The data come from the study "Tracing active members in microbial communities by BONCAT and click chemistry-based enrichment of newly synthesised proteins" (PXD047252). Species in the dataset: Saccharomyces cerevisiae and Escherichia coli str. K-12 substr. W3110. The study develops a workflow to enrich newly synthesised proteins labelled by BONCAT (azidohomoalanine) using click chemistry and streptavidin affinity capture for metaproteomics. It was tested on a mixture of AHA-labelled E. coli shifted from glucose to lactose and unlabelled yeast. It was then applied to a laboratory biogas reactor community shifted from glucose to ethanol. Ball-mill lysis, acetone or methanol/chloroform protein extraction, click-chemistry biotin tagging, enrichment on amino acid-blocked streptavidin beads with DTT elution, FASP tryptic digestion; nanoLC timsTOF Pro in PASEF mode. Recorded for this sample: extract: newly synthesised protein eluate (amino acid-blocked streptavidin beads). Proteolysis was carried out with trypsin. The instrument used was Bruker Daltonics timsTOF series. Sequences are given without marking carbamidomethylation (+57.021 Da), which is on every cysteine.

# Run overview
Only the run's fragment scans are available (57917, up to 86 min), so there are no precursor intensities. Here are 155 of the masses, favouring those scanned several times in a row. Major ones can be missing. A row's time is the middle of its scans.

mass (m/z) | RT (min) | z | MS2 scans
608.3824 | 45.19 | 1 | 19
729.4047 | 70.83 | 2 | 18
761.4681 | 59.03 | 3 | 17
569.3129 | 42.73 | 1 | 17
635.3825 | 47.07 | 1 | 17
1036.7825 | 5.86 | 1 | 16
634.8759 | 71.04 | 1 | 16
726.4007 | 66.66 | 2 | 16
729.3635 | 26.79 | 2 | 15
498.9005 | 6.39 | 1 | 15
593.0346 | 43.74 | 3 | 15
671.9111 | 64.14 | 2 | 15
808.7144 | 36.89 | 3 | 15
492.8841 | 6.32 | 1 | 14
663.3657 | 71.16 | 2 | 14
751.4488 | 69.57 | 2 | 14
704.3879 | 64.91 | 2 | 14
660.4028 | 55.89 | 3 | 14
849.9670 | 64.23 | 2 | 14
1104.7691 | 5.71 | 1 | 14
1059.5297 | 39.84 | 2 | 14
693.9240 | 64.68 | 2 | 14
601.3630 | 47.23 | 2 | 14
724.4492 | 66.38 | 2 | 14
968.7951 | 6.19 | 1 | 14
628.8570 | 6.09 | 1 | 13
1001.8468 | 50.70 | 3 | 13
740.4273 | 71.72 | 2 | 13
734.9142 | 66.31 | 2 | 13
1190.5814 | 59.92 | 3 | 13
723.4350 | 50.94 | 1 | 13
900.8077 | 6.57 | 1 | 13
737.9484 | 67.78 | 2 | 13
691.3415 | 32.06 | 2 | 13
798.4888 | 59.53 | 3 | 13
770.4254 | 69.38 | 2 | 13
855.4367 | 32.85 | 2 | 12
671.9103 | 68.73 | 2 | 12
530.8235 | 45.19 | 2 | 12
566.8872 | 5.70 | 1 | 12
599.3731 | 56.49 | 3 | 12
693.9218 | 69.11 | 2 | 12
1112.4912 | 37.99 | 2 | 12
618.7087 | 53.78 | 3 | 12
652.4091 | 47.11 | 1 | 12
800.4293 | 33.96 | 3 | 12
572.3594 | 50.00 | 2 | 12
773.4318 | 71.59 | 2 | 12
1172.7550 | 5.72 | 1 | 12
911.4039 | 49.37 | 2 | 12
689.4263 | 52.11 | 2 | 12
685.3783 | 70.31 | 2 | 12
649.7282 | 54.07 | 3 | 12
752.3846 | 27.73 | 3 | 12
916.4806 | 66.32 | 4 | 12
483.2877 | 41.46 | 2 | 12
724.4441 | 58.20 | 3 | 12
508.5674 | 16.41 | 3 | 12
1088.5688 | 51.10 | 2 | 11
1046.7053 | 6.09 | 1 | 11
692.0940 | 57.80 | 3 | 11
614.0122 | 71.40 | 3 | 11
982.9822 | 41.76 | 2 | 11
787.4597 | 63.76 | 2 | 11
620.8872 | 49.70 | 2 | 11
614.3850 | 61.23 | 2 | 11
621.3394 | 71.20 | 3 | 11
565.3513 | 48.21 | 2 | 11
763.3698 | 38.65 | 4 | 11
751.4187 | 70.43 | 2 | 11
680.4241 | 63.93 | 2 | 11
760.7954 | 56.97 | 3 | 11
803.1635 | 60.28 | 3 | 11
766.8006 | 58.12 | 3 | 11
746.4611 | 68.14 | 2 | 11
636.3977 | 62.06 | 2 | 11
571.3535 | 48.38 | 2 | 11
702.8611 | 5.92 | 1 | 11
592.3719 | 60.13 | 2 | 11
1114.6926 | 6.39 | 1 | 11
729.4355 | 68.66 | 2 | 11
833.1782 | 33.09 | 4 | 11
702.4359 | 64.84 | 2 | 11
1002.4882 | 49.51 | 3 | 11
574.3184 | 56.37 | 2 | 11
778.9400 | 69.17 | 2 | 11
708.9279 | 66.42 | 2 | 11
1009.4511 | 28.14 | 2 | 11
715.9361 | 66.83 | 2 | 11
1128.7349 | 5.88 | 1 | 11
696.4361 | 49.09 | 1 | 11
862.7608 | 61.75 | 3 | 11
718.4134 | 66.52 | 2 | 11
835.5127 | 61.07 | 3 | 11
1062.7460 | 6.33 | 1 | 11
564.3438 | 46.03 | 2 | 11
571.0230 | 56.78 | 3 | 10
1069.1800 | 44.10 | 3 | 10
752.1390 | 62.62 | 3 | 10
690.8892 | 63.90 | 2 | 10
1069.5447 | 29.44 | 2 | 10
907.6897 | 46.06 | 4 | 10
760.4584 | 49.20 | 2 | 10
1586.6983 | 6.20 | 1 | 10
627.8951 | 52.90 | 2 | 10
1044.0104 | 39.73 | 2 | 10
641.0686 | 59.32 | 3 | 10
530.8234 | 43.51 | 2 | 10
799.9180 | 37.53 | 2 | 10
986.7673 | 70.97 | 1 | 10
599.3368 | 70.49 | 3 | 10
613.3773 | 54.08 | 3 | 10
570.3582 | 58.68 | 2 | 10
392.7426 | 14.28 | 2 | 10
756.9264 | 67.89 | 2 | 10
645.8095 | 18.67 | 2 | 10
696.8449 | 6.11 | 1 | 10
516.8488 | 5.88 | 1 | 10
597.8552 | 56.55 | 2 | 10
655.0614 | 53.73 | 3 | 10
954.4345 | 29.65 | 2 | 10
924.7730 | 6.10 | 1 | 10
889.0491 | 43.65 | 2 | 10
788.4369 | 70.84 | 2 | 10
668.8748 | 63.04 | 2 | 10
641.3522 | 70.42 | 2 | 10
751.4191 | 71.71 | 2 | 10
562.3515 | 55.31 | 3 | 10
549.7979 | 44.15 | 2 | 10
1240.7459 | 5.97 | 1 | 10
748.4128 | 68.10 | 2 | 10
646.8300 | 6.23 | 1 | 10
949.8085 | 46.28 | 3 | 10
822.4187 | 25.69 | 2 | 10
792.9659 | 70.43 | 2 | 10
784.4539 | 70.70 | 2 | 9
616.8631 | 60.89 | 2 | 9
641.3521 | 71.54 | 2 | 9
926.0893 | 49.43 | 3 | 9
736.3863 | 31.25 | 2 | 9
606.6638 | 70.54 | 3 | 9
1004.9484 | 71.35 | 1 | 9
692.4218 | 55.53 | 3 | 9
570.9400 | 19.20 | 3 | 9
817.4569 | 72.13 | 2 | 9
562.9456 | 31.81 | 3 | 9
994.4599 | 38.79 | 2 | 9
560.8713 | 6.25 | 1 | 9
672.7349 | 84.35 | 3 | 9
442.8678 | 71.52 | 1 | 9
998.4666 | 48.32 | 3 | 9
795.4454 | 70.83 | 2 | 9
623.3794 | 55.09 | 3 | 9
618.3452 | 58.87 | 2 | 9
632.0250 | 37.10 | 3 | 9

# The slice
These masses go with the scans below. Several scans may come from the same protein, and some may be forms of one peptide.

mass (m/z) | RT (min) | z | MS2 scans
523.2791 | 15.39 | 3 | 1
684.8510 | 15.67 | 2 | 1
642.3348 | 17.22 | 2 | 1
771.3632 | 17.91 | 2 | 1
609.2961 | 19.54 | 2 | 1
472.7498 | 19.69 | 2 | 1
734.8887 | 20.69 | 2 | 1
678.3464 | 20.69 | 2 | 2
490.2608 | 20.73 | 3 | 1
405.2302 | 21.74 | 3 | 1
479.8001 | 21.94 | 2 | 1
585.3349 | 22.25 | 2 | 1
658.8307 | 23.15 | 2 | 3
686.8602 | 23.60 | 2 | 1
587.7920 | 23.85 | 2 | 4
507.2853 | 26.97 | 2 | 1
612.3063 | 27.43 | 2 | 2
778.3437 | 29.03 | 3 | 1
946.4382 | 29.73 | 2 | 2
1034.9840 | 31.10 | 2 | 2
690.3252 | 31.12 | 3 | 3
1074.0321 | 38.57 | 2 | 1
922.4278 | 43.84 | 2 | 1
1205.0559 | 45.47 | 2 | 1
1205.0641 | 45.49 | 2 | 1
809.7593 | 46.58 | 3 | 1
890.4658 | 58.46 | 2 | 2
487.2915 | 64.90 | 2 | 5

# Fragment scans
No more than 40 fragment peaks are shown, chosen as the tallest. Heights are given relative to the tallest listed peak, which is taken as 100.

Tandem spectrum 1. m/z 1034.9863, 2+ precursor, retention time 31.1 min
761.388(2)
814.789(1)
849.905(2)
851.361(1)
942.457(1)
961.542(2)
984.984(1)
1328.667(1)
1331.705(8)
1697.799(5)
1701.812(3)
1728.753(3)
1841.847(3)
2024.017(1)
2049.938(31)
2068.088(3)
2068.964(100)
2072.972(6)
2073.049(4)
Hits:
#1 QVLPAHDPDCFLCAGNVR, 60%
From: Galactose-1-phosphate uridylyltransferase (galT, P09148), if the peptide is right
Peak labels:
761.388(2) = b(7)
814.789(1) = none
849.905(2) = none
851.361(1) = none
942.457(1) = none
961.542(2) = none
984.984(1) = none
1328.667(1) = none
1331.705(8) = none
1697.799(5) = none
1701.812(3) = none
1728.753(3) = y(15)
1841.847(3) = y(16)
2024.017(1) = none
2049.938(31) = none
2068.088(3) = none
2068.964(100) = parent
2072.972(6) = none
2073.049(4) = none

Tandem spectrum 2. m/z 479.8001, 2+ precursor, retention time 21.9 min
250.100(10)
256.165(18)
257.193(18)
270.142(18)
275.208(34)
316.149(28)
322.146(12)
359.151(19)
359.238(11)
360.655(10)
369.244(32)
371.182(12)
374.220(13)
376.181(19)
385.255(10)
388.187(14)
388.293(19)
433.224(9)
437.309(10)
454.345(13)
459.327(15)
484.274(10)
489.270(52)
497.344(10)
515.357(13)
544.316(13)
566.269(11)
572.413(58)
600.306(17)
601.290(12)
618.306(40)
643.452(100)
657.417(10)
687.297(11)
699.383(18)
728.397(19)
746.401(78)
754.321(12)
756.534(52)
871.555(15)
Hits:
#1 SDLALALKK, 99%
From: Galactose-1-phosphate uridylyltransferase (galT, P09148)
Peak labels:
250.100(10) = none
256.165(18) = internal ALA
257.193(18) = none
270.142(18) = none
275.208(34) = y(2)
316.149(28) = b(3)
322.146(12) = none
359.151(19) = none
359.238(11) = none
360.655(10) = none
369.244(32) = none
371.182(12) = none
374.220(13) = none
376.181(19) = none
385.255(10) = none
388.187(14) = none
388.293(19) = y(3)
433.224(9) = none
437.309(10) = none
454.345(13) = none
459.327(15) = y(4)
484.274(10) = none
489.270(52) = none
497.344(10) = none
515.357(13) = none
544.316(13) = none
566.269(11) = none
572.413(58) = y(5)
600.306(17) = none
601.290(12) = none
618.306(40) = none
643.452(100) = y(6)
657.417(10) = none
687.297(11) = none
699.383(18) = none
728.397(19) = none
746.401(78) = none
754.321(12) = none
756.534(52) = y(7)
871.555(15) = y(8)

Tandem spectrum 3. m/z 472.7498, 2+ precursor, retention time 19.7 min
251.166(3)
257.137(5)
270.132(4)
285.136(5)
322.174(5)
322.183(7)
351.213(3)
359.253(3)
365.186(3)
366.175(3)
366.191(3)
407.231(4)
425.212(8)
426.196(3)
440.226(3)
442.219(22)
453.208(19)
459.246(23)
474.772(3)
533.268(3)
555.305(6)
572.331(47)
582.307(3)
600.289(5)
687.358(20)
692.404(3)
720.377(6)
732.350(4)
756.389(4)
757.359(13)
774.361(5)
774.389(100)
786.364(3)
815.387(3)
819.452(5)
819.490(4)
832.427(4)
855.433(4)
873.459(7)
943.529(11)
Hits:
#1 AVSDIHFR, 99%
From: Galactose-1-phosphate uridylyltransferase (galT, P09148)
Peak labels:
251.166(3) = none
257.137(5) = internal HF-CO
270.132(4) = none
285.136(5) = internal HF
322.174(5) = none
322.183(7) = y(2)
351.213(3) = none
359.253(3) = none
365.186(3) = none
366.175(3) = internal DIH
366.191(3) = none
407.231(4) = none
425.212(8) = none
426.196(3) = none
440.226(3) = none
442.219(22) = y(3)-NH3
453.208(19) = internal SDIH
459.246(23) = y(3)
474.772(3) = none
533.268(3) = none
555.305(6) = y(4)-NH3
572.331(47) = y(4)
582.307(3) = none
600.289(5) = none
687.358(20) = y(5)
692.404(3) = none
720.377(6) = none
732.350(4) = none
756.389(4) = none
757.359(13) = y(6)-NH3
774.361(5) = none
774.389(100) = y(6)
786.364(3) = none
815.387(3) = none
819.452(5) = none
819.490(4) = none
832.427(4) = none
855.433(4) = none
873.459(7) = y(7)
943.529(11) = none

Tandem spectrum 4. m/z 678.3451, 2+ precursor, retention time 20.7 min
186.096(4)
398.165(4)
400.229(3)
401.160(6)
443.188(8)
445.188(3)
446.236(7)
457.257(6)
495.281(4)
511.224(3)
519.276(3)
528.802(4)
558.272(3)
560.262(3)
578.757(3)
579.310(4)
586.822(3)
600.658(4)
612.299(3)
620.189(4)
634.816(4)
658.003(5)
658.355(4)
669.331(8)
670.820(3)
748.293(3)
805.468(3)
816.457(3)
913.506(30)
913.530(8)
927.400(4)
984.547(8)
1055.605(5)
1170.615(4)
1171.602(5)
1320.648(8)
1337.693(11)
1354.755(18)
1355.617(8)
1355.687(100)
Hits:
#1 GQDAAPEKLGVDR, 99%
From: Xaa-Pro aminopeptidase (pepP, P15034)
Peak labels:
186.096(4) = none
398.165(4) = none
400.229(3) = none
401.160(6) = none
443.188(8) = b(5)
445.188(3) = none
446.236(7) = y(4)
457.257(6) = y(8) 2+
495.281(4) = none
511.224(3) = none
519.276(3) = none
528.802(4) = none
558.272(3) = none
560.262(3) = none
578.757(3) = none
579.310(4) = none
586.822(3) = none
600.658(4) = none
612.299(3) = none
620.189(4) = none
634.816(4) = none
658.003(5) = none
658.355(4) = none
669.331(8) = none
670.820(3) = none
748.293(3) = none
805.468(3) = none
816.457(3) = y(7)
913.506(30) = y(8)
913.530(8) = none
927.400(4) = none
984.547(8) = y(9)
1055.605(5) = none
1170.615(4) = y(11)
1171.602(5) = none
1320.648(8) = none
1337.693(11) = none
1354.755(18) = none
1355.617(8) = none
1355.687(100) = parent

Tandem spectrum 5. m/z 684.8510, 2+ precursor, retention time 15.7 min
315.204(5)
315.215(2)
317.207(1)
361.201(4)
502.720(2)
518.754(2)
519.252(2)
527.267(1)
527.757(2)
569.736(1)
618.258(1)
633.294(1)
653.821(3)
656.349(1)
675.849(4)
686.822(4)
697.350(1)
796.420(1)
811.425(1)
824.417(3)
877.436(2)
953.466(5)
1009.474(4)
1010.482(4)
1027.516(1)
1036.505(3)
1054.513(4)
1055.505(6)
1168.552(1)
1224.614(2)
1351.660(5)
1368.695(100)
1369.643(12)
Hits:
#1 RPWQGAQETPAK, 90%
From: Galactose-1-phosphate uridylyltransferase (galT, P09148)
Peak labels:
315.204(5) = y(3)
315.215(2) = none
317.207(1) = none
361.201(4) = none
502.720(2) = none
518.754(2) = b(9)-H2O 2+
519.252(2) = b(9)-NH3 2+
527.267(1) = none
527.757(2) = b(9) 2+
569.736(1) = none
618.258(1) = none
633.294(1) = none
653.821(3) = none
656.349(1) = none
675.849(4) = parent-H2O 2+
686.822(4) = none
697.350(1) = none
796.420(1) = a(7)
811.425(1) = none
824.417(3) = b(7)
877.436(2) = none
953.466(5) = b(8)
1009.474(4) = none
1010.482(4) = none
1027.516(1) = none
1036.505(3) = b(9)-H2O
1054.513(4) = b(9)
1055.505(6) = none
1168.552(1) = none
1224.614(2) = none
1351.660(5) = none
1368.695(100) = none
1369.643(12) = none

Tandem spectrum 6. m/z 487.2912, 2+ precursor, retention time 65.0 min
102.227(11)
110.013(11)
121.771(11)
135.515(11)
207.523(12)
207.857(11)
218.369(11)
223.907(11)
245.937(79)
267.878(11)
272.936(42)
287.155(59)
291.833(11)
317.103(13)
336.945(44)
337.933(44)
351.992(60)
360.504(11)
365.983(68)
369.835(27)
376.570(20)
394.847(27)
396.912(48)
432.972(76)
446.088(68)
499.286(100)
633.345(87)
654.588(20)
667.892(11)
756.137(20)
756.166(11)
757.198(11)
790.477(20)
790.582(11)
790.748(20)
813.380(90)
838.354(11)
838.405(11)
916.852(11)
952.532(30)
Hits: unknown

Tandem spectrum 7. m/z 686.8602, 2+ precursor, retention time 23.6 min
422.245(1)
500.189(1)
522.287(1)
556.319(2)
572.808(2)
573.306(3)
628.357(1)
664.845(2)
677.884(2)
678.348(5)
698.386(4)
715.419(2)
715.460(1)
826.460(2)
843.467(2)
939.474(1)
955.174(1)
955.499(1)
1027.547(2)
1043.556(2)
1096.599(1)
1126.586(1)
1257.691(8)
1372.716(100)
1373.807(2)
Hits:
#1 DLTAEQAAERLR, 90%
From: Galactose-1-phosphate uridylyltransferase (galT, P09148)
Peak labels:
422.245(1) = y(7) 2+
500.189(1) = none
522.287(1) = y(9) 2+
556.319(2) = y(4)-NH3
572.808(2) = y(10) 2+
573.306(3) = y(10) 2+ isotope
628.357(1) = none
664.845(2) = none
677.884(2) = none
678.348(5) = parent-NH3 2+
698.386(4) = y(6)-NH3
715.419(2) = y(6)
715.460(1) = none
826.460(2) = y(7)-NH3
843.467(2) = y(7)
939.474(1) = none
955.174(1) = none
955.499(1) = y(8)-NH3
1027.547(2) = none
1043.556(2) = y(9)
1096.599(1) = none
1126.586(1) = y(10)-H2O
1257.691(8) = y(11)
1372.716(100) = parent
1373.807(2) = none

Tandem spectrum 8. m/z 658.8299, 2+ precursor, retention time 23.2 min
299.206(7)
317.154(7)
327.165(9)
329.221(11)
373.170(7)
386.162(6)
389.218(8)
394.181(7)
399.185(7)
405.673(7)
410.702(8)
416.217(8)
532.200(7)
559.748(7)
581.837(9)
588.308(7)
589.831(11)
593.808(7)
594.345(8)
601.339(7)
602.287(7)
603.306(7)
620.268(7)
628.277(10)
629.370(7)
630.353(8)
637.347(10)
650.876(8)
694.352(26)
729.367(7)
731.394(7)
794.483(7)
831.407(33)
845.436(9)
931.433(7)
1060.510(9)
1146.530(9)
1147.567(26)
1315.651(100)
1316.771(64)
Hits:
#1 AVSDIHFRESGV, 90%
From: Galactose-1-phosphate uridylyltransferase (galT, P09148)
Peak labels:
299.206(7) = none
317.154(7) = none
327.165(9) = none
329.221(11) = none
373.170(7) = b(4)
386.162(6) = none
389.218(8) = none
394.181(7) = none
399.185(7) = none
405.673(7) = none
410.702(8) = none
416.217(8) = y(7) 2+
532.200(7) = none
559.748(7) = none
581.837(9) = none
588.308(7) = none
589.831(11) = none
593.808(7) = none
594.345(8) = none
601.339(7) = none
602.287(7) = none
603.306(7) = none
620.268(7) = none
628.277(10) = none
629.370(7) = none
630.353(8) = none
637.347(10) = none
650.876(8) = none
694.352(26) = y(6)
729.367(7) = none
731.394(7) = none
794.483(7) = none
831.407(33) = y(7)
845.436(9) = none
931.433(7) = none
1060.510(9) = none
1146.530(9) = none
1147.567(26) = none
1315.651(100) = none
1316.771(64) = none

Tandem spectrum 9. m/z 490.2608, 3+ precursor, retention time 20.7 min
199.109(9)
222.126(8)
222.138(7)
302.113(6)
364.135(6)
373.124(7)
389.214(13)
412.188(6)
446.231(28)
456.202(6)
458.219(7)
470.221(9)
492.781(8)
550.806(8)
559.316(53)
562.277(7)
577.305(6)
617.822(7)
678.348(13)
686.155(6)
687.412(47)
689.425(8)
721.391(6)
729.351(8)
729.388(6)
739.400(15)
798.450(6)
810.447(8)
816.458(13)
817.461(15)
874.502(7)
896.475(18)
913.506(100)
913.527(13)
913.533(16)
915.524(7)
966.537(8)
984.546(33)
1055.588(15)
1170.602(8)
Compared with scan 4, the neutral mass is about 113.08 Da heavier. Recurring here: scan 4's y(4), y(7), y(8), y(9) and y(11).
Hits:
#1 LGQDAAPEKLGVDR, 99%
From: Xaa-Pro aminopeptidase (pepP, P15034)
Peak labels:
199.109(9) = none
222.126(8) = none
222.138(7) = none
302.113(6) = none
364.135(6) = none
373.124(7) = none
389.214(13) = y(3)
412.188(6) = none
446.231(28) = y(4)
456.202(6) = none
458.219(7) = none
470.221(9) = none
492.781(8) = y(9) 2+
550.806(8) = none
559.316(53) = y(5)
562.277(7) = none
577.305(6) = y(11)-NH3 2+
617.822(7) = none
678.348(13) = y(13) 2+
686.155(6) = none
687.412(47) = y(6)
689.425(8) = none
721.391(6) = none
729.351(8) = none
729.388(6) = none
739.400(15) = none
798.450(6) = y(7)-H2O
810.447(8) = none
816.458(13) = y(7)
817.461(15) = none
874.502(7) = none
896.475(18) = y(8)-NH3
913.506(100) = y(8)
913.527(13) = none
913.533(16) = none
915.524(7) = none
966.537(8) = y(9)-H2O
984.546(33) = y(9)
1055.588(15) = y(10)
1170.602(8) = y(11)

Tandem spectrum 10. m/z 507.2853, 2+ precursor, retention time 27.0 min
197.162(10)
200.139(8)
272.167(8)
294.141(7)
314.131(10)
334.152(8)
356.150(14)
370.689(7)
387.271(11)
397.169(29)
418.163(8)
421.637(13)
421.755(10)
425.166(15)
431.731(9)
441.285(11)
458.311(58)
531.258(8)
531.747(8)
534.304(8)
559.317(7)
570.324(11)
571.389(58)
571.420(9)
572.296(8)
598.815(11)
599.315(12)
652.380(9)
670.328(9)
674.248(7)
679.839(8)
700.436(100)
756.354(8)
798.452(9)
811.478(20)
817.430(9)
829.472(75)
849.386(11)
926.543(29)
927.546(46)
Hits:
#1 SPEEIAVLR, 99%
From: Xaa-Pro aminopeptidase (pepP, P15034)
Peak labels:
197.162(10) = none
200.139(8) = none
272.167(8) = none
294.141(7) = none
314.131(10) = b(3)
334.152(8) = none
356.150(14) = none
370.689(7) = none
387.271(11) = y(3)
397.169(29) = none
418.163(8) = none
421.637(13) = none
421.755(10) = none
425.166(15) = b(4)-H2O
431.731(9) = none
441.285(11) = y(4)-NH3
458.311(58) = y(4)
531.258(8) = none
531.747(8) = none
534.304(8) = none
559.317(7) = none
570.324(11) = none
571.389(58) = y(5)
571.420(9) = none
572.296(8) = none
598.815(11) = none
599.315(12) = none
652.380(9) = none
670.328(9) = none
674.248(7) = none
679.839(8) = none
700.436(100) = y(6)
756.354(8) = none
798.452(9) = none
811.478(20) = y(7)-H2O
817.430(9) = none
829.472(75) = y(7)
849.386(11) = none
926.543(29) = y(8)
927.546(46) = none

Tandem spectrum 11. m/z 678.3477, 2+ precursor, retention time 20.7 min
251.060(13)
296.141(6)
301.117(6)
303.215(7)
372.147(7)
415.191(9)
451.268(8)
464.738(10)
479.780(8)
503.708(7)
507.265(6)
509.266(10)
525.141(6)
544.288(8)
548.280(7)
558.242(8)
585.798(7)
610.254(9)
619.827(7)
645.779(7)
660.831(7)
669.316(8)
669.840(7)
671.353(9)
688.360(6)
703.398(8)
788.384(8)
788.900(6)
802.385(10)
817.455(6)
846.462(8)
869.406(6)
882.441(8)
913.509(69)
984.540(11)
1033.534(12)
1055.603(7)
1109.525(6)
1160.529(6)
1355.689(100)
Against scan 9, this peptide measures about 113.08 Da lighter. The peaks in common include that scan's y(8), y(9) and y(10).
Hits:
#1 GQDAAPEKLGVDR, 50%
From: Xaa-Pro aminopeptidase (pepP, P15034), if the peptide is right
Peak labels:
251.060(13) = none
296.141(6) = none
301.117(6) = b(3)
303.215(7) = none
372.147(7) = b(4)
415.191(9) = none
451.268(8) = none
464.738(10) = none
479.780(8) = none
503.708(7) = none
507.265(6) = none
509.266(10) = none
525.141(6) = none
544.288(8) = none
548.280(7) = none
558.242(8) = none
585.798(7) = y(11) 2+
610.254(9) = none
619.827(7) = none
645.779(7) = none
660.831(7) = none
669.316(8) = none
669.840(7) = parent-NH3 2+
671.353(9) = none
688.360(6) = none
703.398(8) = none
788.384(8) = none
788.900(6) = none
802.385(10) = none
817.455(6) = none
846.462(8) = none
869.406(6) = none
882.441(8) = none
913.509(69) = y(8)
984.540(11) = y(9)
1033.534(12) = none
1055.603(7) = y(10)
1109.525(6) = none
1160.529(6) = none
1355.689(100) = parent

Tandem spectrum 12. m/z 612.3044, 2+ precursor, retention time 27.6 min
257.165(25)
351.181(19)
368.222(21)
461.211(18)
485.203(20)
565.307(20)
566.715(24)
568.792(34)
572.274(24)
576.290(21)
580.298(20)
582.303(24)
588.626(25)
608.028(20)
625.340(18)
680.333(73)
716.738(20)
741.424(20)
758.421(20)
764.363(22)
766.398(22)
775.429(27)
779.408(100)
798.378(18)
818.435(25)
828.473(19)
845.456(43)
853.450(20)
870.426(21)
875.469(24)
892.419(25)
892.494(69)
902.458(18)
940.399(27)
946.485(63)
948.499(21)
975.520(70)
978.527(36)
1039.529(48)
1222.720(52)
Hits:
#1 SPM(+15.99)LVDYVQR, 99%
From: Galactose-1-phosphate uridylyltransferase (galT, P09148)
Peak labels:
257.165(25) = none
351.181(19) = none
368.222(21) = none
461.211(18) = none
485.203(20) = none
565.307(20) = y(4)
566.715(24) = none
568.792(34) = y(9) 2+
572.274(24) = internal PM(+15.99)LVD
576.290(21) = none
580.298(20) = none
582.303(24) = none
588.626(25) = none
608.028(20) = none
625.340(18) = none
680.333(73) = y(5)
716.738(20) = none
741.424(20) = none
758.421(20) = none
764.363(22) = none
766.398(22) = none
775.429(27) = none
779.408(100) = y(6)
798.378(18) = none
818.435(25) = none
828.473(19) = none
845.456(43) = none
853.450(20) = none
870.426(21) = none
875.469(24) = y(7)-NH3
892.419(25) = none
892.494(69) = y(7)
902.458(18) = none
940.399(27) = none
946.485(63) = none
948.499(21) = none
975.520(70) = none
978.527(36) = none
1039.529(48) = y(8)
1222.720(52) = none

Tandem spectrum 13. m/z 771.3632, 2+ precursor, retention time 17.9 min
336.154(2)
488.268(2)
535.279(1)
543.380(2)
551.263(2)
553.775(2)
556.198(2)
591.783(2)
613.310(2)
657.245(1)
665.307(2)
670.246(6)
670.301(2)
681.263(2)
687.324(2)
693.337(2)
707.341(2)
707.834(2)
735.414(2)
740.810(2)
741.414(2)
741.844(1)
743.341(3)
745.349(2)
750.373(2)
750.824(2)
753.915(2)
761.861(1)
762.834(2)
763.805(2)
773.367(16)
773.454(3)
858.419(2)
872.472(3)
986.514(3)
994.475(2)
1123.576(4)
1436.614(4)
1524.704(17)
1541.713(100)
Hits:
#1 SDDTHNHSVLFNR, 90%
From: Xaa-Pro aminopeptidase (pepP, P15034)
Peak labels:
336.154(2) = none
488.268(2) = none
535.279(1) = none
543.380(2) = none
551.263(2) = none
553.775(2) = y(9)-NH3 2+
556.198(2) = b(5)
591.783(2) = none
613.310(2) = none
657.245(1) = none
665.307(2) = none
670.246(6) = b(6)
670.301(2) = none
681.263(2) = none
687.324(2) = none
693.337(2) = none
707.341(2) = none
707.834(2) = none
735.414(2) = y(6)
740.810(2) = none
741.414(2) = none
741.844(1) = none
743.341(3) = none
745.349(2) = none
750.373(2) = none
750.824(2) = none
753.915(2) = none
761.861(1) = none
762.834(2) = none
763.805(2) = none
773.367(16) = none
773.454(3) = none
858.419(2) = none
872.472(3) = y(7)
986.514(3) = y(8)
994.475(2) = none
1123.576(4) = y(9)
1436.614(4) = none
1524.704(17) = none
1541.713(100) = parent

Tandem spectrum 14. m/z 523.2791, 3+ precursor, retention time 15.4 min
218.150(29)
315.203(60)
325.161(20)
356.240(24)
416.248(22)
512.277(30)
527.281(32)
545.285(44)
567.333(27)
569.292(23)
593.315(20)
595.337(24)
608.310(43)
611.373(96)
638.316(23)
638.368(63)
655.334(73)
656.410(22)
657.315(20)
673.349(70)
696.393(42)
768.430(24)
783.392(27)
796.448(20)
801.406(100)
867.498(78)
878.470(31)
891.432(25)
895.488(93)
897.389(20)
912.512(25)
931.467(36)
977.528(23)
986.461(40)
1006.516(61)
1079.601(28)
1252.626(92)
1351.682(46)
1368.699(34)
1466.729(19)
Hits:
#1 AKRPWQGAQETPAK, 99%
From: Galactose-1-phosphate uridylyltransferase (galT, P09148)
Peak labels:
218.150(29) = y(2)
315.203(60) = y(3)
325.161(20) = none
356.240(24) = b(3)
416.248(22) = y(4)
512.277(30) = b(9) 2+
527.281(32) = y(5)-H2O
545.285(44) = y(5)
567.333(27) = none
569.292(23) = none
593.315(20) = none
595.337(24) = none
608.310(43) = none
611.373(96) = none
638.316(23) = none
638.368(63) = none
655.334(73) = y(6)-H2O
656.410(22) = none
657.315(20) = none
673.349(70) = y(6)
696.393(42) = none
768.430(24) = none
783.392(27) = y(8)-H2O
796.448(20) = none
801.406(100) = y(8)
867.498(78) = a(8)
878.470(31) = b(8)-NH3
891.432(25) = none
895.488(93) = b(8)
897.389(20) = none
912.512(25) = none
931.467(36) = none
977.528(23) = none
986.461(40) = none
1006.516(61) = b(9)-NH3
1079.601(28) = none
1252.626(92) = none
1351.682(46) = y(12)-NH3
1368.699(34) = y(12)
1466.729(19) = none

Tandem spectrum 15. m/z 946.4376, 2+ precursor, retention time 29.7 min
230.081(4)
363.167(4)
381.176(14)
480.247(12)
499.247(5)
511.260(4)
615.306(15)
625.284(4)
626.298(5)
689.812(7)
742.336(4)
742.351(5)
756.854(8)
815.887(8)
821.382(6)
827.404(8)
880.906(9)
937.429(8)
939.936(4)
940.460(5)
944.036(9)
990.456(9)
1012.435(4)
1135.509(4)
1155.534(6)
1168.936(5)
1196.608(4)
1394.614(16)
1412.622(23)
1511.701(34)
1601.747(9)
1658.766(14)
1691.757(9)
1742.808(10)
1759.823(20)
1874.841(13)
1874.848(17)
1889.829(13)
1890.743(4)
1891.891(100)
Hits:
#1 VTGDKNPDYTGTYVFTN, 99%
From: Galactose-1-phosphate uridylyltransferase (galT, P09148)
Peak labels:
230.081(4) = none
363.167(4) = y(3)-H2O
381.176(14) = y(3)
480.247(12) = y(4)
499.247(5) = none
511.260(4) = none
615.306(15) = b(6)
625.284(4) = b(12) 2+
626.298(5) = none
689.812(7) = none
742.336(4) = none
742.351(5) = none
756.854(8) = none
815.887(8) = none
821.382(6) = b(15)-NH3 2+
827.404(8) = b(8)
880.906(9) = none
937.429(8) = parent-H2O 2+
939.936(4) = none
940.460(5) = none
944.036(9) = none
990.456(9) = b(9)
1012.435(4) = none
1135.509(4) = none
1155.534(6) = none
1168.936(5) = none
1196.608(4) = none
1394.614(16) = b(13)-H2O
1412.622(23) = b(13)
1511.701(34) = b(14)
1601.747(9) = none
1658.766(14) = b(15)
1691.757(9) = y(15)
1742.808(10) = b(16)-NH3
1759.823(20) = b(16)
1874.841(13) = none
1874.848(17) = none
1889.829(13) = none
1890.743(4) = none
1891.891(100) = none

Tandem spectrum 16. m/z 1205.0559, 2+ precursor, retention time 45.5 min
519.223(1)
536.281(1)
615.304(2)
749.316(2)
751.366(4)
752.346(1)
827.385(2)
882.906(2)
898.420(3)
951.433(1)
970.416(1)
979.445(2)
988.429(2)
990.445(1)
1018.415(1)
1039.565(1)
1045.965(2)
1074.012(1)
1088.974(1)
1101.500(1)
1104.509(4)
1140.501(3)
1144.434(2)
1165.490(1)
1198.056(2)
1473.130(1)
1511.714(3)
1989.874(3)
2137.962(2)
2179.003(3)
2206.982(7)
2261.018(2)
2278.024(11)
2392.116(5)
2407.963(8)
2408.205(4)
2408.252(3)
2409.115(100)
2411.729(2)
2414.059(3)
Compared with scan 15, the neutral mass is about 517.24 Da heavier. Recurring here: that scan's b(6), b(9) and b(14). Shifted by that mass: scan 15's y(3) to 898.42 (y(8) here).
Hits:
#1 VTGDKNPDYTGTYVFTNDFAAL, 90%
From: Galactose-1-phosphate uridylyltransferase (galT, P09148)
Peak labels:
519.223(1) = none
536.281(1) = y(5)
615.304(2) = b(6)
749.316(2) = none
751.366(4) = y(7)
752.346(1) = none
827.385(2) = b(8)
882.906(2) = none
898.420(3) = y(8)
951.433(1) = none
970.416(1) = none
979.445(2) = none
988.429(2) = none
990.445(1) = b(9)
1018.415(1) = none
1039.565(1) = none
1045.965(2) = none
1074.012(1) = none
1088.974(1) = none
1101.500(1) = none
1104.509(4) = none
1140.501(3) = none
1144.434(2) = none
1165.490(1) = none
1198.056(2) = none
1473.130(1) = none
1511.714(3) = b(14)
1989.874(3) = none
2137.962(2) = none
2179.003(3) = none
2206.982(7) = b(20)
2261.018(2) = b(21)-NH3
2278.024(11) = b(21)
2392.116(5) = none
2407.963(8) = none
2408.205(4) = none
2408.252(3) = none
2409.115(100) = parent
2411.729(2) = none
2414.059(3) = none

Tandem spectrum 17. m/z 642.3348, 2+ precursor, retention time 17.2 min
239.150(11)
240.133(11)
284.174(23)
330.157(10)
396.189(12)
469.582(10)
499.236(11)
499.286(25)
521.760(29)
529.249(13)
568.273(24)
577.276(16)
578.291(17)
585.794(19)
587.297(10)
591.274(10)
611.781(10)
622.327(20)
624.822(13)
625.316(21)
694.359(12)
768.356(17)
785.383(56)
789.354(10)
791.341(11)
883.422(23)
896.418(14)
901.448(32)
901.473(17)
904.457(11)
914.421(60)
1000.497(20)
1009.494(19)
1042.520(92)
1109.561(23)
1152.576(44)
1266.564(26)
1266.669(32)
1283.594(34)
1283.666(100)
Hits:
#1 LQKEYFAEQK, 99%
From: Galactose-1-phosphate uridylyltransferase (galT, P09148)
Peak labels:
239.150(11) = none
240.133(11) = none
284.174(23) = none
330.157(10) = none
396.189(12) = none
469.582(10) = none
499.236(11) = none
499.286(25) = b(4)
521.760(29) = y(8) 2+
529.249(13) = none
568.273(24) = internal KEYF
577.276(16) = y(9)-NH3 2+
578.291(17) = none
585.794(19) = y(9) 2+
587.297(10) = none
591.274(10) = none
611.781(10) = none
622.327(20) = y(5)
624.822(13) = none
625.316(21) = none
694.359(12) = none
768.356(17) = y(6)-NH3
785.383(56) = y(6)
789.354(10) = none
791.341(11) = none
883.422(23) = none
896.418(14) = y(7)-H2O
901.448(32) = none
901.473(17) = none
904.457(11) = none
914.421(60) = y(7)
1000.497(20) = none
1009.494(19) = b(8)
1042.520(92) = y(8)
1109.561(23) = none
1152.576(44) = y(9)-H2O
1266.564(26) = none
1266.669(32) = none
1283.594(34) = none
1283.666(100) = parent

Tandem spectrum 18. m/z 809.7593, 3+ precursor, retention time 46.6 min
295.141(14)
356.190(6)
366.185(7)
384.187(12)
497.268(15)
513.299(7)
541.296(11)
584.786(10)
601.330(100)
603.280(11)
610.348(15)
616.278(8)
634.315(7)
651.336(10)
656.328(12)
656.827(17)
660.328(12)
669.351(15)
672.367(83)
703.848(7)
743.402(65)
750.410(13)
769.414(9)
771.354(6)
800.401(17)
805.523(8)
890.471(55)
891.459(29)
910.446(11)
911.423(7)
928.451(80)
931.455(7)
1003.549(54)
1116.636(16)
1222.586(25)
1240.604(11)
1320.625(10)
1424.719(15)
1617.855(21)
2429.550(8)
Hits:
#1 QALVEQMQPGSAALIFAAPEVTR, 99%
From: Xaa-Pro aminopeptidase (pepP, P15034)
Peak labels:
295.141(14) = none
356.190(6) = none
366.185(7) = none
384.187(12) = internal PGSAA
497.268(15) = internal PGSAAL
513.299(7) = a(5)
541.296(11) = b(5)
584.786(10) = none
601.330(100) = y(5)
603.280(11) = none
610.348(15) = none
616.278(8) = none
634.315(7) = none
651.336(10) = b(6)-H2O
656.328(12) = none
656.827(17) = none
660.328(12) = none
669.351(15) = b(6)
672.367(83) = y(6)
703.848(7) = none
743.402(65) = y(7)
750.410(13) = y(15) 2+
769.414(9) = none
771.354(6) = none
800.401(17) = b(7)
805.523(8) = none
890.471(55) = y(8)
891.459(29) = none
910.446(11) = b(8)-H2O
911.423(7) = b(8)-NH3
928.451(80) = b(8)
931.455(7) = none
1003.549(54) = y(9)
1116.636(16) = y(10)
1222.586(25) = b(12)-H2O
1240.604(11) = b(12)
1320.625(10) = none
1424.719(15) = b(14)
1617.855(21) = none
2429.550(8) = none

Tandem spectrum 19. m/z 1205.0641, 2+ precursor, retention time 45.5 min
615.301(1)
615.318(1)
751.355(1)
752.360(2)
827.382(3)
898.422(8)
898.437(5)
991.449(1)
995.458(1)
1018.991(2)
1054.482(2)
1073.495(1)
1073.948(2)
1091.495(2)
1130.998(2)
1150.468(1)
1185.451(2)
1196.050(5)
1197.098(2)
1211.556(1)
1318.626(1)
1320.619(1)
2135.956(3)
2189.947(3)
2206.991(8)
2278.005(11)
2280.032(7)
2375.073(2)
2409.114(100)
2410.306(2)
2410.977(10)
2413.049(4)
The same precursor as scan 16 and at about the same time. Shared peaks include that scan's b(6), b(8), b(20), b(21), y(7) and y(8).
Hits:
#1 VTGDKNPDYTGTYVFTNDFAAL, 90%
From: Galactose-1-phosphate uridylyltransferase (galT, P09148)
Peak labels:
615.301(1) = none
615.318(1) = b(6)
751.355(1) = y(7)
752.360(2) = none
827.382(3) = b(8)
898.422(8) = none
898.437(5) = y(8)
991.449(1) = none
995.458(1) = none
1018.991(2) = y(18) 2+
1054.482(2) = none
1073.495(1) = b(10)-H2O
1073.948(2) = none
1091.495(2) = b(10)
1130.998(2) = b(21)-NH3 2+
1150.468(1) = none
1185.451(2) = none
1196.050(5) = parent-H2O 2+
1197.098(2) = none
1211.556(1) = none
1318.626(1) = y(12)
1320.619(1) = none
2135.956(3) = b(19)
2189.947(3) = b(20)-NH3
2206.991(8) = b(20)
2278.005(11) = b(21)
2280.032(7) = none
2375.073(2) = none
2409.114(100) = parent
2410.306(2) = none
2410.977(10) = none
2413.049(4) = none

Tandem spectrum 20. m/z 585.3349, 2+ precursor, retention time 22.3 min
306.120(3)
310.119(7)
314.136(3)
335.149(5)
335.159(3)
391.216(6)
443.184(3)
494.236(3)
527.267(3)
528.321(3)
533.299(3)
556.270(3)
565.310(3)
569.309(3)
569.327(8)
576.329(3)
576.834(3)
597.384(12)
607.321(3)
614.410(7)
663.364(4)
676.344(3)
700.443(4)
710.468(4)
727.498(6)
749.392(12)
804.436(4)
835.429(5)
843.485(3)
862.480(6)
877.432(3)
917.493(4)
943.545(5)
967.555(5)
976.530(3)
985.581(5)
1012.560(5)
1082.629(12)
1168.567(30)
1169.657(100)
Compared with scan 10, this peptide measures about 156.10 Da heavier. The peaks in common include that scan's b(3). Shifted by that mass: scan 10's y(4) to 614.41 (y(5) here), y(5) to 727.50 (y(6) here), y(7) to 985.58 (y(8) here), y(8) to 1082.63 (y(9) here).
Hits:
#1 SPEEIAVLRR, 99%
From: Xaa-Pro aminopeptidase (pepP, P15034)
Peak labels:
306.120(3) = none
310.119(7) = none
314.136(3) = b(3)
335.149(5) = none
335.159(3) = none
391.216(6) = none
443.184(3) = b(4)
494.236(3) = none
527.267(3) = none
528.321(3) = none
533.299(3) = y(9)-NH3 2+
556.270(3) = b(5)
565.310(3) = none
569.309(3) = none
569.327(8) = none
576.329(3) = parent-H2O 2+
576.834(3) = parent-H2O 2+ isotope
597.384(12) = y(5)-NH3
607.321(3) = none
614.410(7) = y(5)
663.364(4) = none
676.344(3) = none
700.443(4) = none
710.468(4) = y(6)-NH3
727.498(6) = y(6)
749.392(12) = none
804.436(4) = none
835.429(5) = none
843.485(3) = none
862.480(6) = none
877.432(3) = none
917.493(4) = none
943.545(5) = none
967.555(5) = y(8)-H2O
976.530(3) = none
985.581(5) = y(8)
1012.560(5) = none
1082.629(12) = y(9)
1168.567(30) = none
1169.657(100) = none

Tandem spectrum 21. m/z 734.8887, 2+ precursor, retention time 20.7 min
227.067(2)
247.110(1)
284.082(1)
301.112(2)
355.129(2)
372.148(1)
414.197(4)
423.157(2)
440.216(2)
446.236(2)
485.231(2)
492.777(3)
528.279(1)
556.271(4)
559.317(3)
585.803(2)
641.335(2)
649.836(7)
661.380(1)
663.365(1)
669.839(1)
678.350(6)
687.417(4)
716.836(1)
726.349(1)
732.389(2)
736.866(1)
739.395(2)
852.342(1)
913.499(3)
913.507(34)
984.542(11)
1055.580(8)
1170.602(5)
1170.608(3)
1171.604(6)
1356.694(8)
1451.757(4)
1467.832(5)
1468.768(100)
Same neutral mass as scan 9, in a different charge state and at about the same time. The peaks in common include scan 9's y(5), y(6), y(8), y(9), y(9) 2+, y(10), y(11) and y(13) 2+.
Hits:
#1 LGQDAAPEKLGVDR, 99%
From: Xaa-Pro aminopeptidase (pepP, P15034)
Peak labels:
227.067(2) = none
247.110(1) = none
284.082(1) = none
301.112(2) = internal GQD
355.129(2) = none
372.148(1) = internal GQDA
414.197(4) = b(4)
423.157(2) = none
440.216(2) = none
446.236(2) = y(4)
485.231(2) = b(5)
492.777(3) = y(9) 2+
528.279(1) = a(6)
556.271(4) = b(6)
559.317(3) = y(5)
585.803(2) = y(11) 2+
641.335(2) = none
649.836(7) = y(12) 2+
661.380(1) = none
663.365(1) = none
669.839(1) = y(13)-NH3 2+
678.350(6) = y(13) 2+
687.417(4) = y(6)
716.836(1) = none
726.349(1) = none
732.389(2) = none
736.866(1) = none
739.395(2) = none
852.342(1) = none
913.499(3) = none
913.507(34) = y(8)
984.542(11) = y(9)
1055.580(8) = y(10)
1170.602(5) = none
1170.608(3) = y(11)
1171.604(6) = none
1356.694(8) = none
1451.757(4) = none
1467.832(5) = none
1468.768(100) = parent

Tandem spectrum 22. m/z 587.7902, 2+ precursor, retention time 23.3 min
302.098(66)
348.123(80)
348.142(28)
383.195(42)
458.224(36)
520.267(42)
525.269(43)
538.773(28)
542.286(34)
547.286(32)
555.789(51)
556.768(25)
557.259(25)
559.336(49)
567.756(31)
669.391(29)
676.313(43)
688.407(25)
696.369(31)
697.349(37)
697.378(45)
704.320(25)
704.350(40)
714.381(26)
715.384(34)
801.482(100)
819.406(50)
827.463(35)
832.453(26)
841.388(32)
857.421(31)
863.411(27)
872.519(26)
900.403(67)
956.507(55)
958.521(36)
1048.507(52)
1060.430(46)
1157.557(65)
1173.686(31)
Hits:
#1 QNLTAPATMID, 55%
From: Xaa-Pro aminopeptidase (pepP, P15034), if the peptide is right
Peak labels:
302.098(66) = none
348.123(80) = none
348.142(28) = none
383.195(42) = none
458.224(36) = none
520.267(42) = none
525.269(43) = none
538.773(28) = none
542.286(34) = none
547.286(32) = none
555.789(51) = none
556.768(25) = none
557.259(25) = none
559.336(49) = none
567.756(31) = none
669.391(29) = none
676.313(43) = none
688.407(25) = none
696.369(31) = b(7)
697.349(37) = none
697.378(45) = none
704.320(25) = none
704.350(40) = none
714.381(26) = none
715.384(34) = none
801.482(100) = none
819.406(50) = y(8)
827.463(35) = none
832.453(26) = none
841.388(32) = none
857.421(31) = none
863.411(27) = none
872.519(26) = none
900.403(67) = none
956.507(55) = none
958.521(36) = none
1048.507(52) = none
1060.430(46) = none
1157.557(65) = none
1173.686(31) = none

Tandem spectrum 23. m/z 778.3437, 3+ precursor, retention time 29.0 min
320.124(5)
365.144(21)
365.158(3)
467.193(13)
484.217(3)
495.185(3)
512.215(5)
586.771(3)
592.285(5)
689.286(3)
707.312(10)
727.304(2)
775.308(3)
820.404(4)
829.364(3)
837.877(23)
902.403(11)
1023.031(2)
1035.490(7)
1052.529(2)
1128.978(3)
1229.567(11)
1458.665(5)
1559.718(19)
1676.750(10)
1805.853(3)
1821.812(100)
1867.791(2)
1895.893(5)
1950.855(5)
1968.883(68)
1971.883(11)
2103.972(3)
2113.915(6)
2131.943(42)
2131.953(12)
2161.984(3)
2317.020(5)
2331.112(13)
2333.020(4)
Hits: unidentified

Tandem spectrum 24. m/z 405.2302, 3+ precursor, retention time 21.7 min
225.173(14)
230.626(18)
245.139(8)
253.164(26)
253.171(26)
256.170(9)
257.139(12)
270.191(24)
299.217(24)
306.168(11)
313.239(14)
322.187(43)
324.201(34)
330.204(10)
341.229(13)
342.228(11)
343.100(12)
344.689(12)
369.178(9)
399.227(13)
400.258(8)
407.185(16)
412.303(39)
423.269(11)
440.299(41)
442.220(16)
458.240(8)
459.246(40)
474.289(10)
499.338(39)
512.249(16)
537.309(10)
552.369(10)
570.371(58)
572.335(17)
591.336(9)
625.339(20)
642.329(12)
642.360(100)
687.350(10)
Against scan 3, this peptide measures about 269.18 Da heavier. The peaks in common include that scan's y(2), y(3), y(4) and y(5).
Hits:
#1 LRAVSDIHFR, 99%
From: Galactose-1-phosphate uridylyltransferase (galT, P09148)
Peak labels:
225.173(14) = none
230.626(18) = none
245.139(8) = none
253.164(26) = b(2)-NH3
253.171(26) = none
256.170(9) = none
257.139(12) = none
270.191(24) = b(2)
299.217(24) = none
306.168(11) = none
313.239(14) = a(3)
322.187(43) = y(2)
324.201(34) = b(3)-NH3
330.204(10) = none
341.229(13) = b(3)
342.228(11) = none
343.100(12) = none
344.689(12) = none
369.178(9) = none
399.227(13) = parent-H2O 3+
400.258(8) = none
407.185(16) = none
412.303(39) = a(4)
423.269(11) = b(4)-NH3
440.299(41) = b(4)
442.220(16) = y(3)-NH3
458.240(8) = none
459.246(40) = y(3)
474.289(10) = none
499.338(39) = none
512.249(16) = none
537.309(10) = none
552.369(10) = none
570.371(58) = none
572.335(17) = y(4)
591.336(9) = none
625.339(20) = b(6)-NH3
642.329(12) = none
642.360(100) = b(6)
687.350(10) = y(5)

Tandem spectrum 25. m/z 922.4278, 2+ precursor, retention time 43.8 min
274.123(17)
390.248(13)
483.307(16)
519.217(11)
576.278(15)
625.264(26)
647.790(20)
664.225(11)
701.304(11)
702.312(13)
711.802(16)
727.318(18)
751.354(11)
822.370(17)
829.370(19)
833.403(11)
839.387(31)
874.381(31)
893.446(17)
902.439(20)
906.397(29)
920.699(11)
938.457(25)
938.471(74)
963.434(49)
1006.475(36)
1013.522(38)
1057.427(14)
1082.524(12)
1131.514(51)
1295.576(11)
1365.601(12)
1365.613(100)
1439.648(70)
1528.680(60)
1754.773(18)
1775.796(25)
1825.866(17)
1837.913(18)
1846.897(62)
Hits:
#1 YPSYNTIVGSGENGCIL, 90%
From: Xaa-Pro aminopeptidase (pepP, P15034)
Peak labels:
274.123(17) = none
390.248(13) = none
483.307(16) = none
519.217(11) = none
576.278(15) = y(5)
625.264(26) = b(5)
647.790(20) = none
664.225(11) = none
701.304(11) = none
702.312(13) = none
711.802(16) = none
727.318(18) = none
751.354(11) = none
822.370(17) = b(7)-NH3
829.370(19) = none
833.403(11) = none
839.387(31) = b(7)
874.381(31) = none
893.446(17) = none
902.439(20) = none
906.397(29) = y(9)
920.699(11) = none
938.457(25) = b(8)
938.471(74) = none
963.434(49) = none
1006.475(36) = none
1013.522(38) = none
1057.427(14) = none
1082.524(12) = b(10)
1131.514(51) = none
1295.576(11) = none
1365.601(12) = b(13)-NH3
1365.613(100) = none
1439.648(70) = b(14)
1528.680(60) = none
1754.773(18) = none
1775.796(25) = none
1825.866(17) = none
1837.913(18) = none
1846.897(62) = none

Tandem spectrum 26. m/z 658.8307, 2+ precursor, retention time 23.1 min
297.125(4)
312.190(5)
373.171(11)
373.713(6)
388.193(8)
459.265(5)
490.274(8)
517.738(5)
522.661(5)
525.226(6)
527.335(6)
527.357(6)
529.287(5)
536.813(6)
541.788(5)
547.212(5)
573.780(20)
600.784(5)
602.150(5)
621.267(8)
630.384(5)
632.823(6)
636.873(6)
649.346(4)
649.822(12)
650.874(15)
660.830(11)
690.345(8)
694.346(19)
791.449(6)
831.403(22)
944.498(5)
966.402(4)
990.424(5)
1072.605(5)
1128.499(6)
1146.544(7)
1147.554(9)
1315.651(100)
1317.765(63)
The same precursor as scan 8 and at about the same time. Shared peaks include that scan's b(4), y(6) and y(7).
Hits:
#1 AVSDIHFRESGV, 90%
From: Galactose-1-phosphate uridylyltransferase (galT, P09148)
Peak labels:
297.125(4) = none
312.190(5) = none
373.171(11) = b(4)
373.713(6) = none
388.193(8) = none
459.265(5) = none
490.274(8) = none
517.738(5) = none
522.661(5) = none
525.226(6) = none
527.335(6) = none
527.357(6) = none
529.287(5) = none
536.813(6) = none
541.788(5) = none
547.212(5) = none
573.780(20) = y(10) 2+
600.784(5) = none
602.150(5) = none
621.267(8) = none
630.384(5) = none
632.823(6) = none
636.873(6) = none
649.346(4) = none
649.822(12) = parent-H2O 2+
650.874(15) = none
660.830(11) = none
690.345(8) = none
694.346(19) = y(6)
791.449(6) = none
831.403(22) = y(7)
944.498(5) = y(8)
966.402(4) = none
990.424(5) = none
1072.605(5) = none
1128.499(6) = none
1146.544(7) = y(10)
1147.554(9) = y(10) isotope
1315.651(100) = none
1317.765(63) = none

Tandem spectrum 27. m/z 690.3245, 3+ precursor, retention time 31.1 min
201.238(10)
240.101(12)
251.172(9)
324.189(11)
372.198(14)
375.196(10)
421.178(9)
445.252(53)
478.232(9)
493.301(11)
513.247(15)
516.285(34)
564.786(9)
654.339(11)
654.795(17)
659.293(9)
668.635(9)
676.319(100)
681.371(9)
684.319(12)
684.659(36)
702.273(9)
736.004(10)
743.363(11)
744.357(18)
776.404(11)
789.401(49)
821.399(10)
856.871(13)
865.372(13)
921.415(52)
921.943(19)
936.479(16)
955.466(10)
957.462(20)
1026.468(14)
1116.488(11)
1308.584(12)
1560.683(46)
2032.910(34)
Hits:
#1 QVLPAHDPDCFLCAGNVR, 90%
From: Galactose-1-phosphate uridylyltransferase (galT, P09148)
Peak labels:
201.238(10) = none
240.101(12) = none
251.172(9) = none
324.189(11) = b(3)-NH3
372.198(14) = b(7)-H2O 2+
375.196(10) = none
421.178(9) = none
445.252(53) = y(4)
478.232(9) = b(9)-H2O 2+
493.301(11) = none
513.247(15) = none
516.285(34) = y(5)
564.786(9) = none
654.339(11) = none
654.795(17) = y(11) 2+
659.293(9) = y(6)-NH3
668.635(9) = none
676.319(100) = y(6)
681.371(9) = none
684.319(12) = parent-H2O 3+
684.659(36) = parent-NH3 3+
702.273(9) = none
736.004(10) = none
743.363(11) = none
744.357(18) = b(7)-NH3
776.404(11) = none
789.401(49) = y(7)
821.399(10) = none
856.871(13) = none
865.372(13) = none
921.415(52) = y(16) 2+
921.943(19) = none
936.479(16) = y(8)
955.466(10) = b(9)-H2O
957.462(20) = none
1026.468(14) = none
1116.488(11) = b(10)-NH3
1308.584(12) = y(11)
1560.683(46) = y(13)
2032.910(34) = none

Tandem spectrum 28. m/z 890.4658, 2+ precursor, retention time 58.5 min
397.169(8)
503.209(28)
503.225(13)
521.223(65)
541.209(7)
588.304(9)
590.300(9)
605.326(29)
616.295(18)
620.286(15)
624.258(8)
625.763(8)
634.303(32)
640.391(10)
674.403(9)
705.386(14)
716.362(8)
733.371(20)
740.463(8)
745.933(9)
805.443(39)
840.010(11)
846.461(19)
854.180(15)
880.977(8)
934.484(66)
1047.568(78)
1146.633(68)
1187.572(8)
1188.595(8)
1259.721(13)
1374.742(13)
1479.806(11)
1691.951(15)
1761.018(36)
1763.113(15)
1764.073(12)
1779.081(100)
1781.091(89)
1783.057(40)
Hits:
#1 EIYDIVLESLETSLR, 99%
From: Xaa-Pro aminopeptidase (pepP, P15034)
Peak labels:
397.169(8) = none
503.209(28) = b(4)-H2O
503.225(13) = none
521.223(65) = b(4)
541.209(7) = none
588.304(9) = y(5)-NH3
590.300(9) = none
605.326(29) = y(5)
616.295(18) = b(5)-H2O
620.286(15) = none
624.258(8) = none
625.763(8) = none
634.303(32) = b(5)
640.391(10) = none
674.403(9) = none
705.386(14) = a(6)
716.362(8) = none
733.371(20) = b(6)
740.463(8) = none
745.933(9) = none
805.443(39) = y(7)
840.010(11) = none
846.461(19) = b(7)
854.180(15) = none
880.977(8) = none
934.484(66) = y(8)
1047.568(78) = y(9)
1146.633(68) = y(10)
1187.572(8) = none
1188.595(8) = none
1259.721(13) = y(11)
1374.742(13) = y(12)
1479.806(11) = none
1691.951(15) = none
1761.018(36) = none
1763.113(15) = none
1764.073(12) = none
1779.081(100) = none
1781.091(89) = none
1783.057(40) = none

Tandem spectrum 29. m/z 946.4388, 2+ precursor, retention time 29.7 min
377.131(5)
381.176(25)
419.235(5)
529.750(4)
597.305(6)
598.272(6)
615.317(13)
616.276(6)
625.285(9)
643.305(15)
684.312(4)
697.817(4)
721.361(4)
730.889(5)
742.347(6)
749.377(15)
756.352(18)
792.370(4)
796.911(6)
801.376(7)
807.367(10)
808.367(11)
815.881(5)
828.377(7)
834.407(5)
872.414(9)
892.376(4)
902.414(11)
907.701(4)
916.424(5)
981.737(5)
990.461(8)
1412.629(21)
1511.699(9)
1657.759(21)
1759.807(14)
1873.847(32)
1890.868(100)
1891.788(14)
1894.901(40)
The same precursor as scan 15 and at about the same time. Recurring here: scan 15's b(6), b(9), b(12) 2+, b(13), b(14), b(16) and y(3).
Hits:
#1 VTGDKNPDYTGTYVFTN, 90%
From: Galactose-1-phosphate uridylyltransferase (galT, P09148)
Peak labels:
377.131(5) = none
381.176(25) = y(3)
419.235(5) = none
529.750(4) = none
597.305(6) = b(6)-H2O
598.272(6) = b(6)-NH3
615.317(13) = b(6)
616.276(6) = b(12)-H2O 2+
625.285(9) = b(12) 2+
643.305(15) = y(5)
684.312(4) = none
697.817(4) = b(13)-H2O 2+
721.361(4) = none
730.889(5) = none
742.347(6) = none
749.377(15) = none
756.352(18) = b(14) 2+
792.370(4) = none
796.911(6) = none
801.376(7) = y(7)
807.367(10) = none
808.367(11) = none
815.881(5) = none
828.377(7) = none
834.407(5) = none
872.414(9) = none
892.376(4) = none
902.414(11) = y(8)
907.701(4) = none
916.424(5) = none
981.737(5) = none
990.461(8) = b(9)
1412.629(21) = b(13)
1511.699(9) = b(14)
1657.759(21) = none
1759.807(14) = b(16)
1873.847(32) = none
1890.868(100) = none
1891.788(14) = none
1894.901(40) = none

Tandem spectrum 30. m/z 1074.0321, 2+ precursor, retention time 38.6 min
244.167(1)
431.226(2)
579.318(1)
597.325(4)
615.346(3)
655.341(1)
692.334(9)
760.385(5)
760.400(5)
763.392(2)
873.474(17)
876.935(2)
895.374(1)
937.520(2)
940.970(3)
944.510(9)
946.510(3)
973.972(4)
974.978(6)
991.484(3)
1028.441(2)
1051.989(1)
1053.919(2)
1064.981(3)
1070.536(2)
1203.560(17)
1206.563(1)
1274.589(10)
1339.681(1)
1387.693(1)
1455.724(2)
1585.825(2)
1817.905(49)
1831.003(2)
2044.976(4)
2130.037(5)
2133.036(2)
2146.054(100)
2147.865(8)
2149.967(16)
Hits:
#1 TVEPGLYIAPDAEVPEQYR, 90%
From: Xaa-Pro aminopeptidase (pepP, P15034)
Peak labels:
244.167(1) = none
431.226(2) = internal PGLY
579.318(1) = b(6)-H2O
597.325(4) = b(6)
615.346(3) = internal PGLYIA
655.341(1) = none
692.334(9) = y(5)
760.385(5) = b(7)
760.400(5) = none
763.392(2) = none
873.474(17) = b(8)
876.935(2) = none
895.374(1) = none
937.520(2) = none
940.970(3) = none
944.510(9) = b(9)
946.510(3) = none
973.972(4) = y(17) 2+
974.978(6) = none
991.484(3) = y(8)
1028.441(2) = none
1051.989(1) = none
1053.919(2) = none
1064.981(3) = none
1070.536(2) = none
1203.560(17) = y(10)
1206.563(1) = none
1274.589(10) = y(11)
1339.681(1) = none
1387.693(1) = y(12)
1455.724(2) = b(14)
1585.825(2) = none
1817.905(49) = y(16)
1831.003(2) = none
2044.976(4) = none
2130.037(5) = none
2133.036(2) = none
2146.054(100) = none
2147.865(8) = none
2149.967(16) = none

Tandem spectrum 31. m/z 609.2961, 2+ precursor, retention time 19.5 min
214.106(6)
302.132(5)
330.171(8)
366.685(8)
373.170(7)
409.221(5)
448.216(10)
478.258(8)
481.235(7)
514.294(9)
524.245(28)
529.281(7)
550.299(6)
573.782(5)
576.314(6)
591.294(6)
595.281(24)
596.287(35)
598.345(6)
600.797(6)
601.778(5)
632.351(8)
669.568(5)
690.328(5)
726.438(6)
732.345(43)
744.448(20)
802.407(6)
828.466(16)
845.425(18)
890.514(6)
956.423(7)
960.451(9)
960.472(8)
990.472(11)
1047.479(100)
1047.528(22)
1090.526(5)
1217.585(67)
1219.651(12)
Compared with scan 8, the neutral mass is about 99.07 Da lighter. Recurring here: that scan's b(4). Moved by the same mass: that scan's y(6) to 595.28 (y(5) here), y(7) to 732.35 (y(6) here).
Hits:
#1 AVSDIHFRESG, 99%
From: Galactose-1-phosphate uridylyltransferase (galT, P09148)
Peak labels:
214.106(6) = none
302.132(5) = internal VSD
330.171(8) = none
366.685(8) = none
373.170(7) = b(4)
409.221(5) = none
448.216(10) = y(4)
478.258(8) = none
481.235(7) = none
514.294(9) = none
524.245(28) = y(9) 2+
529.281(7) = none
550.299(6) = none
573.782(5) = y(10) 2+
576.314(6) = none
591.294(6) = none
595.281(24) = y(5)
596.287(35) = none
598.345(6) = none
600.797(6) = none
601.778(5) = none
632.351(8) = none
669.568(5) = none
690.328(5) = none
726.438(6) = none
732.345(43) = y(6)
744.448(20) = none
802.407(6) = none
828.466(16) = none
845.425(18) = y(7)
890.514(6) = none
956.423(7) = none
960.451(9) = y(8)
960.472(8) = none
990.472(11) = none
1047.479(100) = y(9)
1047.528(22) = none
1090.526(5) = none
1217.585(67) = parent
1219.651(12) = none

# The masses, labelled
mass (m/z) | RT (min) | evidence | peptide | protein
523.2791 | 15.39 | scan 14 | AKRPWQGAQETPAK | galT
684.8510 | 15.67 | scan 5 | RPWQGAQETPAK | galT
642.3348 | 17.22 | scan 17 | LQKEYFAEQK | galT
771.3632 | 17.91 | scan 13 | SDDTHNHSVLFNR | pepP
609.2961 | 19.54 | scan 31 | AVSDIHFRESG | galT
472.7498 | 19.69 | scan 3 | AVSDIHFR | galT
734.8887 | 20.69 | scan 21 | LGQDAAPEKLGVDR | pepP
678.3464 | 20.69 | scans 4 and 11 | GQDAAPEKLGVDR | pepP
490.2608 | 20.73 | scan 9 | LGQDAAPEKLGVDR | pepP
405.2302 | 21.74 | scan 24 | LRAVSDIHFR | galT
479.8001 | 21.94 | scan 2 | SDLALALKK | galT
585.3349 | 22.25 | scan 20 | SPEEIAVLRR | pepP
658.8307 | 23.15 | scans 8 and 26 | AVSDIHFRESGV | galT
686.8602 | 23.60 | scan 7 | DLTAEQAAERLR | galT
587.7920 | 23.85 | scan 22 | QNLTAPATMID (uncertain) | pepP, if the peptide is right
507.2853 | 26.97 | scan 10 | SPEEIAVLR | pepP
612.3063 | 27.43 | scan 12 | SPM(+15.99)LVDYVQR | galT
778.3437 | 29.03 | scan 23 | unlabelled | -
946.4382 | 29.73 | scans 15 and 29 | VTGDKNPDYTGTYVFTN | galT
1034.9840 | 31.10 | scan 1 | QVLPAHDPDCFLCAGNVR (uncertain) | galT, if the peptide is right
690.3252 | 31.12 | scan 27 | QVLPAHDPDCFLCAGNVR | galT
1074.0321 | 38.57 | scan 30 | TVEPGLYIAPDAEVPEQYR | pepP
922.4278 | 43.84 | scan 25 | YPSYNTIVGSGENGCIL | pepP
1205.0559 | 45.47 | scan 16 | VTGDKNPDYTGTYVFTNDFAAL | galT
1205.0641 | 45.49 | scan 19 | VTGDKNPDYTGTYVFTNDFAAL | galT
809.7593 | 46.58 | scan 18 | QALVEQMQPGSAALIFAAPEVTR | pepP
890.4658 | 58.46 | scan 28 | EIYDIVLESLETSLR | pepP
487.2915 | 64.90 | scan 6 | unlabelled | -

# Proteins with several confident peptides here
- Scans 2, 3, 5, 7, 8, 12, 14, 15, 16, 17, 19, 24, 26, 27, 29 and 31: 13 peptides of Galactose-1-phosphate uridylyltransferase (galT, P09148). These scans cover residues 29-82, 185-204, 253-261 and 325-348 of its 348 residues. Scan 1 may belong here too.
- Scans 4, 9, 10, 13, 18, 20, 21, 25, 28 and 30: 9 peptides of Xaa-Pro aminopeptidase (pepP, P15034). These scans cover residues 14-36, 68-80, 94-107, 178-187, 227-243, 289-303 and 382-400 of its 441 residues. Scans 11 and 22 may belong here too.